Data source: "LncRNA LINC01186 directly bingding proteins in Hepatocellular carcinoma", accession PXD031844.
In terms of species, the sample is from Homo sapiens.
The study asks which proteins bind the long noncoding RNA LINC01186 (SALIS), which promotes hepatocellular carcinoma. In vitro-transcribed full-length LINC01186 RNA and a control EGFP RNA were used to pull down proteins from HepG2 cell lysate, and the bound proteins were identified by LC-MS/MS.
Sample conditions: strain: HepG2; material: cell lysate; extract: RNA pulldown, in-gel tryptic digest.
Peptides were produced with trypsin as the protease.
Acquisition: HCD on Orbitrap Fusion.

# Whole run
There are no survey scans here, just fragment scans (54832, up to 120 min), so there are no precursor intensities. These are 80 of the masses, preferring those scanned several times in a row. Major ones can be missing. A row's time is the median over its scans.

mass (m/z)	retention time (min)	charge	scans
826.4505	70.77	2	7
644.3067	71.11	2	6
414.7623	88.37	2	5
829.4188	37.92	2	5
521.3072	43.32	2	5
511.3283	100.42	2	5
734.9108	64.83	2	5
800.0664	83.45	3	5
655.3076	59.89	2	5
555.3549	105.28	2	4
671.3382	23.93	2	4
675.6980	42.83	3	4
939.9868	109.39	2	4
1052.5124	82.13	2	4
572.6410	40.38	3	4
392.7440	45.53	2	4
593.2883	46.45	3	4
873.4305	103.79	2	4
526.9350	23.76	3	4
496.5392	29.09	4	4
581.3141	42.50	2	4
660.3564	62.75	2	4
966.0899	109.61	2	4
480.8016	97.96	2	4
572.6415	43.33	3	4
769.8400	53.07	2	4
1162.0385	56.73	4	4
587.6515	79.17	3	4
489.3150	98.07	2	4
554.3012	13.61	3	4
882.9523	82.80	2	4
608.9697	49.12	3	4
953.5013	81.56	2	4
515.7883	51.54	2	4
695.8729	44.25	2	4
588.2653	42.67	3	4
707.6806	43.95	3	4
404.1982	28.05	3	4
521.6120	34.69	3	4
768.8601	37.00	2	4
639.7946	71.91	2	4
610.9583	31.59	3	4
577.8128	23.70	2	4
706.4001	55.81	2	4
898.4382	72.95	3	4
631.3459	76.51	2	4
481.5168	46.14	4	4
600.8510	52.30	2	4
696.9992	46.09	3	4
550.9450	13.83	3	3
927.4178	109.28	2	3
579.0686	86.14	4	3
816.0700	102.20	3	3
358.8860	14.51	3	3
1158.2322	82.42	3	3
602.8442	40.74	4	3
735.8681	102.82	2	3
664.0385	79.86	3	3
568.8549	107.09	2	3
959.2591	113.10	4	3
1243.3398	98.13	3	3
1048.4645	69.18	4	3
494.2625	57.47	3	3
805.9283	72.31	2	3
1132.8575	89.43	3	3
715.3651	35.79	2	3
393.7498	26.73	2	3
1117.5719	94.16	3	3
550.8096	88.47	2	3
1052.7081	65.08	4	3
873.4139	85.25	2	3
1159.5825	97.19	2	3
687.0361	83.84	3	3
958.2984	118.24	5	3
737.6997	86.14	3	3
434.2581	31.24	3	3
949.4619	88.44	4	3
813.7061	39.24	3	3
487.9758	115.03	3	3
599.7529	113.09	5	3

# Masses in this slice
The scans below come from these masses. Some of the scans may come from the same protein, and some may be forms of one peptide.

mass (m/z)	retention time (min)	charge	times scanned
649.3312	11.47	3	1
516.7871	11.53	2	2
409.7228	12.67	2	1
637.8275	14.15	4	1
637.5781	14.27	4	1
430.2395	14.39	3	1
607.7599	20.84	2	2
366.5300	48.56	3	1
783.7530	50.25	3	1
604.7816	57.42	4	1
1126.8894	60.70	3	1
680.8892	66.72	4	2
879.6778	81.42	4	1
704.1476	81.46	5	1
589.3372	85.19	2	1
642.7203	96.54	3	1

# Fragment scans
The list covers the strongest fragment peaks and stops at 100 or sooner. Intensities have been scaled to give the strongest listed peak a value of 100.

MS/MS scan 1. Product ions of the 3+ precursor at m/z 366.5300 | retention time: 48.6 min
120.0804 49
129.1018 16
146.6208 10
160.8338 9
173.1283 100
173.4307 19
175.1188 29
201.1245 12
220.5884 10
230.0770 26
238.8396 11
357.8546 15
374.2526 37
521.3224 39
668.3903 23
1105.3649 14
Best candidate: SLDNFFAKR
Probability correct: 0.99
Source protein: Protein CDV3 homolog (CDV3, Q9UKY7)
Matched peaks: Imm-F at 120.0804 | a2 at 173.1283 | y1 at 175.1188 | b2 at 201.1245 | internal DN at 230.0770 | y3 at 374.2526 | y4 at 521.3224 | y5 at 668.3903

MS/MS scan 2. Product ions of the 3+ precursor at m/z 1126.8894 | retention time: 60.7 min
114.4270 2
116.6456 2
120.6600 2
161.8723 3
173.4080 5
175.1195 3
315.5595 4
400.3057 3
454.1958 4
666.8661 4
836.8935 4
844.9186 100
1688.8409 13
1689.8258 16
Best candidate: THYGFLTDATKNPEIIGETYPYQ[Deamidated]YSLSIR
Probability correct: 0.20
Competing matches: THYGFLTDATKNPEIIGETYPYQYSLSIR at M+1 (0.10)
The extra dalton could be deamidation or an isotope peak.
Source protein: FRAS1-related extracellular matrix protein 2 (FREM2, Q5SZK8), if the peptide is right
Matched peaks (best match): y1 at 175.1195 | b15(2+) at 844.9186 | b15 at 1688.8409 | precursor(2+) at 1689.8258

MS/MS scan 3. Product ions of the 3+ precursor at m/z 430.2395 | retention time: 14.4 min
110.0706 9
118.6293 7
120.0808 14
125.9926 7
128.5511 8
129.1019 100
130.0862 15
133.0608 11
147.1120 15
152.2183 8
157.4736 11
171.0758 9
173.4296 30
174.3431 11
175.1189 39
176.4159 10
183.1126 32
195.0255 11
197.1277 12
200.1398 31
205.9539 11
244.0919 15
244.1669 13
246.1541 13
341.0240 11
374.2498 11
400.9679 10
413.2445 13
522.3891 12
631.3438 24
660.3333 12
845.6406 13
Best candidate: no reliable match

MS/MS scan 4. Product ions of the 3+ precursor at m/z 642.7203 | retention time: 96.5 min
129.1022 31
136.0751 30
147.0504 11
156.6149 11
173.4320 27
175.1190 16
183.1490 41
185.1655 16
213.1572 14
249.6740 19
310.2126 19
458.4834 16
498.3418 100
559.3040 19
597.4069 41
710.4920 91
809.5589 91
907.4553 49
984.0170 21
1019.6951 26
Best candidate: VLVM[Oxidation]LAAQSRRSVPLLR at M+1
Probability correct: 0.65
Source protein: FAST kinase domain-containing protein 4 (TBRG4, Q969Z0), if the peptide is right
Matched peaks: y1 at 175.1190 | a2 at 185.1655 | b2 at 213.1572 | y4(2+) at 249.6740 | internal VPL at 310.2126 | y4 at 498.3418 | y5 at 597.4069

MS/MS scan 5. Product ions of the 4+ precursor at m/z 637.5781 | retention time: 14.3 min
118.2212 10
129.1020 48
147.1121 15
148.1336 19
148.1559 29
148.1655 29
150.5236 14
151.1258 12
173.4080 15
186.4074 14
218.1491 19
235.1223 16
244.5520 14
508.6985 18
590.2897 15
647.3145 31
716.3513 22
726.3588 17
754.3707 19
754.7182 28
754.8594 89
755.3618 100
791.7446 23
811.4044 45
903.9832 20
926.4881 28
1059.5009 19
Best candidate: SSLGEKGGPILGASPHHSSSGEEKAK
Probability correct: 0.90
Source protein: Rab11 family-interacting protein 5 (RAB11FIP5, Q9BXF6)
Matched peaks: y1-H2O at 129.1020 | y1 at 147.1121 | y2 at 218.1491 | y12(2+) at 647.3145 | b8 at 716.3513 | y14(2+) at 726.3588 | y15(2+) at 754.8594 | y15(2+) iso1 at 755.3618 | y24(3+) at 791.7446 | y16(2+) at 811.4044 | b10 at 926.4881 | y10 at 1059.5009

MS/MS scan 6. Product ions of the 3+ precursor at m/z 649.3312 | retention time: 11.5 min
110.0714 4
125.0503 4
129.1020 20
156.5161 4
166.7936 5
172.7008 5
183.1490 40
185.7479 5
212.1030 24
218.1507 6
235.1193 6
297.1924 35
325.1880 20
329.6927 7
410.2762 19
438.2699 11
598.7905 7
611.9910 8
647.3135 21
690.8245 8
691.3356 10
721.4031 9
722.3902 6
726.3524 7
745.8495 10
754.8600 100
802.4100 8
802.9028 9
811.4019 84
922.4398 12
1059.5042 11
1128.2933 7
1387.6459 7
Compared with scan 5, this peptide measures about 601.31 Da lighter. Recurring here: that scan's y2, y10, y12(2+), y14(2+), y15(2+) and y16(2+).
Best candidate: GGPILGASPHHSSSGEEKAK
Probability correct: 0.99
Source protein: Rab11 family-interacting protein 5 (RAB11FIP5, Q9BXF6)
Matched peaks: Imm-H at 110.0714 | y1-H2O at 129.1020 | b3 at 212.1030 | y2 at 218.1507 | internal PH at 235.1193 | a4 at 297.1924 | b4 at 325.1880 | a5 at 410.2762 | b5 at 438.2699 | y11(2+) at 598.7905 | y12(2+) at 647.3135 | y13(2+) at 690.8245 | y14(2+) at 726.3524 | y15-H2O(2+) at 745.8495 | y15(2+) at 754.8600 | y16-H2O(2+) at 802.4100 | y16-NH3(2+) at 802.9028 | y16(2+) at 811.4019 | y9 at 922.4398 | y10 at 1059.5042

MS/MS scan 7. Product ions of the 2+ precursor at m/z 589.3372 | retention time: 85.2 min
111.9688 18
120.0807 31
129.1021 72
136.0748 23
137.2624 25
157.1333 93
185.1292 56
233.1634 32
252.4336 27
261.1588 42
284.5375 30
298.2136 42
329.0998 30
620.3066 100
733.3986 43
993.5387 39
Best candidate: AILFLPMSAKS
Probability correct: 0.90
Source protein: Fibroblast growth factor 2 (FGF2, P09038)
Matched peaks: Imm-F at 120.0807 | a2 at 157.1333 | b2 at 185.1292 | internal LF-CO at 233.1634 | internal LF at 261.1588 | b3 at 298.2136 | y6 at 620.3066 | y7 at 733.3986 | y9 at 993.5387

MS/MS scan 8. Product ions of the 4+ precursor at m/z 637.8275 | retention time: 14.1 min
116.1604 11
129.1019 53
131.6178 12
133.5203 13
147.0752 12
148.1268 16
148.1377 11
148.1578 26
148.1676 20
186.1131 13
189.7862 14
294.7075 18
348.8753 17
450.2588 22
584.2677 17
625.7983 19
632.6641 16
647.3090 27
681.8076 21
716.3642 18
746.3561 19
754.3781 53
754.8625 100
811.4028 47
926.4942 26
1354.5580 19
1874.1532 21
Best candidate: SSLGEKGGPILGASPHHSSSGEEKAK at M+1
Probability correct: 0.60
Source protein: Rab11 family-interacting protein 5 (RAB11FIP5, Q9BXF6), if the peptide is right
Matched peaks: y1-H2O at 129.1019 | a2 at 147.0752 | y12(2+) at 647.3090 | b8 at 716.3642 | y15-NH3(2+) at 746.3561 | y15(2+) at 754.8625 | y16(2+) at 811.4028 | b10 at 926.4942

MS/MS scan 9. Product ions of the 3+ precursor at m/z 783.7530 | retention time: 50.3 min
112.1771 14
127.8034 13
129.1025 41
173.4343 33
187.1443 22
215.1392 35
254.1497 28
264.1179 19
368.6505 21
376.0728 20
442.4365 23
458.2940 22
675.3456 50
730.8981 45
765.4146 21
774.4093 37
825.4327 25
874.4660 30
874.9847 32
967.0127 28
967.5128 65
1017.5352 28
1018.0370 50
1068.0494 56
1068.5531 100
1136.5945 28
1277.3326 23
Best candidate: LTTTGQVTSPVKGASFVTSTNPR
Probability correct: 0.90
Source protein: DNA ligase 3 (LIG3, P49916)
Matched peaks: a2 at 187.1443 | b2 at 215.1392 | y6 at 675.3456 | y14(2+) at 730.8981 | y15-H2O(2+) at 765.4146 | y7 at 774.4093 | y17(2+) at 874.4660 | y19(2+) at 967.0127 | y19(2+) iso1 at 967.5128 | y20(2+) at 1017.5352 | y20(2+) iso1 at 1018.0370 | y21(2+) at 1068.0494 | b11-NH3 at 1068.5531

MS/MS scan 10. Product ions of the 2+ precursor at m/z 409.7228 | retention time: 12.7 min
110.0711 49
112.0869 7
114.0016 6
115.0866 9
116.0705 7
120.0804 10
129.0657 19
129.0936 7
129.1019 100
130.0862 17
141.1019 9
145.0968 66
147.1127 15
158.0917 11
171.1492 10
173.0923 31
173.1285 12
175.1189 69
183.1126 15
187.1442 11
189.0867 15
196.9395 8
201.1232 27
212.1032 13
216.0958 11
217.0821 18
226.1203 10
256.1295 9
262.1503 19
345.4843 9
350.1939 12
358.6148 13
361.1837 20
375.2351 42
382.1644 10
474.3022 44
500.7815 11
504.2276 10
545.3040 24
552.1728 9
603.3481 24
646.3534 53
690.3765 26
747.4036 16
Best candidate: AGSEVISR
Probability correct: 0.99
Source protein: TRIO and F-actin-binding protein (TRIOBP, Q9H2D6)
Matched peaks: Imm-R-NH3 at 112.0869 | b2 at 129.0657 | y1-NH3 at 158.0917 | y1 at 175.1189 | b3 at 216.0958 | y2 at 262.1503 | y3 at 375.2351 | y4 at 474.3022 | y5 at 603.3481 | y6 at 690.3765 | y7 at 747.4036

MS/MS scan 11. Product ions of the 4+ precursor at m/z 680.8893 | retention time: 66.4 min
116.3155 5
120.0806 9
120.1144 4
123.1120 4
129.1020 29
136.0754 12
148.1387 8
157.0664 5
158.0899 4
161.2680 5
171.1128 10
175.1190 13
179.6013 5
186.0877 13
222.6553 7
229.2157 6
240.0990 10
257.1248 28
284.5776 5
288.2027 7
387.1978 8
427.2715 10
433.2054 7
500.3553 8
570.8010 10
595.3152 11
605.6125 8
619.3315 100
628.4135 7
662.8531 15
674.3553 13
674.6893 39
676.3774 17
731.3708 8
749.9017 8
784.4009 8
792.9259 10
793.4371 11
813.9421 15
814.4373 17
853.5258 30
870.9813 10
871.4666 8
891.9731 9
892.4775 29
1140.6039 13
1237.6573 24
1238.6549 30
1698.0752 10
Best candidate: SKGTAEKLKPEDITQIQPQQLVLR
Probability correct: 0.90
Source protein: Integrin beta-1 (ITGB1, P05556)
Matched peaks: y1-NH3 at 158.0899 | y1 at 175.1190 | y2 at 288.2027 | y4 at 500.3553 | y5 at 628.4135 | b14(2+) at 749.9017 | b15(2+) at 813.9421 | b15(2+) iso1 at 814.4373 | y7 at 853.5258
Further peaks fit a co-eluting peptide: QGAPTSFLPPEASQLKPDR, charge 3, m/z 680.36; its peaks: b2 at 186.0877 | b3 at 257.1248 | y3 at 387.1978 | y10 at 1140.6039 | y11 at 1237.6573

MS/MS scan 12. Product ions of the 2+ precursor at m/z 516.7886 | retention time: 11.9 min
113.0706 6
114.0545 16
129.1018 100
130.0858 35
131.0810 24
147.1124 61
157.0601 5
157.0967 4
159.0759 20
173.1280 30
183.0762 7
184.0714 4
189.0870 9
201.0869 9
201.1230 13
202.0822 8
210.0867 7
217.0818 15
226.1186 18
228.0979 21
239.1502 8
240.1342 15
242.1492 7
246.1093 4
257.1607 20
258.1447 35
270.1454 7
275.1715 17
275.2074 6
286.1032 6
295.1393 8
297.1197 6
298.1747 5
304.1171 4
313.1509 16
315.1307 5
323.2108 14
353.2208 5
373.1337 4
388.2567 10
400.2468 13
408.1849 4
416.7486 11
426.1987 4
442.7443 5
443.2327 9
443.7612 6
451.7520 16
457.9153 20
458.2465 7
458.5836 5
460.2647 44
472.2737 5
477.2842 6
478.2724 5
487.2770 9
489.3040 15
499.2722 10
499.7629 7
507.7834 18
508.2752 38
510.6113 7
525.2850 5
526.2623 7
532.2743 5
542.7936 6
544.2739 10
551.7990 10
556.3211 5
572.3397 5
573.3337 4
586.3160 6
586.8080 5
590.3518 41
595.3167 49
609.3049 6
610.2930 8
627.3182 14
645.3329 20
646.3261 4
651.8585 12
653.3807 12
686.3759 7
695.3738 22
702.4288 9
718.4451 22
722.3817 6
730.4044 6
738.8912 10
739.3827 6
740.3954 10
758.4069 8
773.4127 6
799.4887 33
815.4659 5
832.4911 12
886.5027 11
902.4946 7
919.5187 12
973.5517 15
Best candidate: [Acetyl]-ASNKTTLQK
Probability correct: 0.99
Source protein: Chromobox protein homolog 3 (CBX3, Q13185)
Matched peaks: b1 at 114.0545 | y1-H2O at 129.1018 | y1-NH3 at 130.0858 | y1 at 147.1124 | b2-H2O at 183.0762 | internal SN-H2O at 184.0714 | b2 at 201.0869 | internal SN at 202.0822 | internal LQ at 242.1492 | y2-H2O at 257.1607 | y2-NH3 at 258.1447 | y2 at 275.1715 | b3-H2O at 297.1197 | b3 at 315.1307 | y3 at 388.2567 | y7(2+) at 416.7486 | b4-NH3 at 426.1987 | y8-NH3(2+) at 451.7520 | y8(2+) at 460.2647 | y4-NH3 at 472.2737 | y4 at 489.3040 | precursor-H2O(2+) at 507.7834 | precursor-NH3(2+) at 508.2752 | b5-H2O at 526.2623 | b5 at 544.2739 | y5-H2O at 572.3397 | y5 at 590.3518 | y6 at 718.4451 | b7-H2O at 740.3954 | b7 at 758.4069 | y7-NH3 at 815.4659 | y7 at 832.4911 | y8-NH3 at 902.4946 | y8 at 919.5187

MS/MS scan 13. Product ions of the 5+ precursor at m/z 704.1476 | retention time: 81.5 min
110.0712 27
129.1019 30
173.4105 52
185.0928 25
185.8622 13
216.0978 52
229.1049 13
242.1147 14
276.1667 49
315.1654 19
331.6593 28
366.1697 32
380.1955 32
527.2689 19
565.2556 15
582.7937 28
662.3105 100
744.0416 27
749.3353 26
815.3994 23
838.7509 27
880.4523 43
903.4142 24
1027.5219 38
Best candidate: SQVIEKFEALDIEKAEHMETNAVGPSPSSDTR at M+1
Probability correct: 0.90
Source protein: Myosin phosphatase Rho-interacting protein (MPRIP, Q6WCQ1)
Matched peaks: Imm-H at 110.0712 | internal PS at 185.0928 | b2 at 216.0978 | internal GPS at 242.1147 | y2 at 276.1667 | b3 at 315.1654 | y6(2+) at 331.6593 | y7-H2O(2+) at 366.1697 | y5 at 565.2556 | y6 at 662.3105 | y7 at 749.3353 | b22(3+) at 838.7509 | y9 at 903.4142

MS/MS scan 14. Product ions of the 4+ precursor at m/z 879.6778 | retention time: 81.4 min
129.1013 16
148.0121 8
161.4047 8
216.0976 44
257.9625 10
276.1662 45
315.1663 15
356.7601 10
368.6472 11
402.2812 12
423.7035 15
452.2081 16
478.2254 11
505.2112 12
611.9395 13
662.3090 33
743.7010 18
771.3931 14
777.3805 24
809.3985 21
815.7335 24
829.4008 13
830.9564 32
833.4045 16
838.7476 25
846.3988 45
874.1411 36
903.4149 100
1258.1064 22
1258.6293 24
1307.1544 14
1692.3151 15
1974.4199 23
Best candidate: SQVIEKFEALDIEKAEHMETNAVGPSPSSDTR
Probability correct: 0.90
Source protein: Myosin phosphatase Rho-interacting protein (MPRIP, Q6WCQ1)
Matched peaks: b2 at 216.0976 | y2 at 276.1662 | b3 at 315.1663 | y8(2+) at 423.7035 | y9(2+) at 452.2081 | y4 at 478.2254 | y6 at 662.3090 | b22(3+) at 838.7476 | y8 at 846.3988 | y9 at 903.4149 | b23(2+) at 1307.1544

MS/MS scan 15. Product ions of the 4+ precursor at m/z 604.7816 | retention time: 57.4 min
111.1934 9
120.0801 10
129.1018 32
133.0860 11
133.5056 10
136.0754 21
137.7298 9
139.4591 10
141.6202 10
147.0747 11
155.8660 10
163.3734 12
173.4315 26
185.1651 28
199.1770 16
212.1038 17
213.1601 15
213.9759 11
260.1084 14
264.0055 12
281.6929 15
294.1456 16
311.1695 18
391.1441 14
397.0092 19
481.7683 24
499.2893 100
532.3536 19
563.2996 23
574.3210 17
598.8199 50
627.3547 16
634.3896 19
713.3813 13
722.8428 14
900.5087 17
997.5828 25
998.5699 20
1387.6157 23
Best candidate: MQMLEDEDDLAYAETEKKTR
Probability correct: 0.90
Source protein: Cytoplasmic dynein 1 heavy chain 1 (DYNC1H1, Q14204)
Matched peaks: Imm-Y at 136.0754 | b2 at 260.1084 | b3 at 391.1441 | y8(2+) at 481.7683 | y4 at 532.3536 | y9(2+) at 563.2996 | y10(2+) at 598.8199

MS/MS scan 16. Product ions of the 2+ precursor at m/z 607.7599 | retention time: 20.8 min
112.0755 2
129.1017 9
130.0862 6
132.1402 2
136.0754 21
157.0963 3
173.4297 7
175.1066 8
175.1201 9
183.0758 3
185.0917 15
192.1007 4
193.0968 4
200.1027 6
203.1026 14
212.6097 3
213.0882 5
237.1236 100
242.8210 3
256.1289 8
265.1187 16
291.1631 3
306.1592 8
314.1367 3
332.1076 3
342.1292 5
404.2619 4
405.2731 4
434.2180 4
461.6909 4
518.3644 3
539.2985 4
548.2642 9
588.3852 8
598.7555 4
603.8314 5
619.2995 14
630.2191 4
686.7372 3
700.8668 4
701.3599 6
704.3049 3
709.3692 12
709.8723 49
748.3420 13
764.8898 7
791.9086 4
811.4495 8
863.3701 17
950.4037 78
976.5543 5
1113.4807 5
Best candidate: TYSDEANQMR
Probability correct: 0.99
Source protein: Rab11 family-interacting protein 5 (RAB11FIP5, Q9BXF6)
Matched peaks: Imm-Y at 136.0754 | y1 at 175.1201 | a2 at 237.1236 | b2 at 265.1187 | y2 at 306.1592 | internal SDE at 332.1076 | y3 at 434.2180 | y4 at 548.2642 | precursor-H2O(2+) at 598.7555 | y5 at 619.2995 | y6 at 748.3420 | y7 at 863.3701 | y8 at 950.4037 | y9 at 1113.4807

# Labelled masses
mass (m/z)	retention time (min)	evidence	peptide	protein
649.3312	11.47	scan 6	GGPILGASPHHSSSGEEKAK	RAB11FIP5
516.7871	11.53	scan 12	[Acetyl]-ASNKTTLQK	CBX3
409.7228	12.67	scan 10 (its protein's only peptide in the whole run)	AGSEVISR	TRIOBP (rests on one peptide)
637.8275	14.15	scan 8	SSLGEKGGPILGASPHHSSSGEEKAK at M+1 (uncertain)	RAB11FIP5, if the peptide is right
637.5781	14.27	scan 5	SSLGEKGGPILGASPHHSSSGEEKAK	RAB11FIP5
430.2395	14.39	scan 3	unassigned	-
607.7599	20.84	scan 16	TYSDEANQMR	RAB11FIP5
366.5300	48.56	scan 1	SLDNFFAKR	CDV3
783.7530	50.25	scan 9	LTTTGQVTSPVKGASFVTSTNPR	LIG3
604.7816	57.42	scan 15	MQMLEDEDDLAYAETEKKTR	DYNC1H1
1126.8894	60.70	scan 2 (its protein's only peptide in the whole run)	THYGFLTDATKNPEIIGETYPYQ[Deamidated]YSLSIR (only a guess)	FREM2, if the peptide is right (rests on one peptide)
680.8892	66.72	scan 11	SKGTAEKLKPEDITQIQPQQLVLR	ITGB1
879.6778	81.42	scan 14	SQVIEKFEALDIEKAEHMETNAVGPSPSSDTR	MPRIP
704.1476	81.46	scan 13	SQVIEKFEALDIEKAEHMETNAVGPSPSSDTR at M+1	MPRIP
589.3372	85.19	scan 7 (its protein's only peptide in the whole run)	AILFLPMSAKS	FGF2 (rests on one peptide)
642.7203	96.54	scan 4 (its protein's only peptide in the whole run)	VLVM[Oxidation]LAAQSRRSVPLLR at M+1 (uncertain)	TBRG4, if the peptide is right (rests on one peptide)

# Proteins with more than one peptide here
- Scans 5, 6 and 16: 3 peptides of Rab11 family-interacting protein 5 (RAB11FIP5, Q9BXF6). These scans cover residues 305-314 and 481-506 of its 653 residues. Scan 8 may belong here too.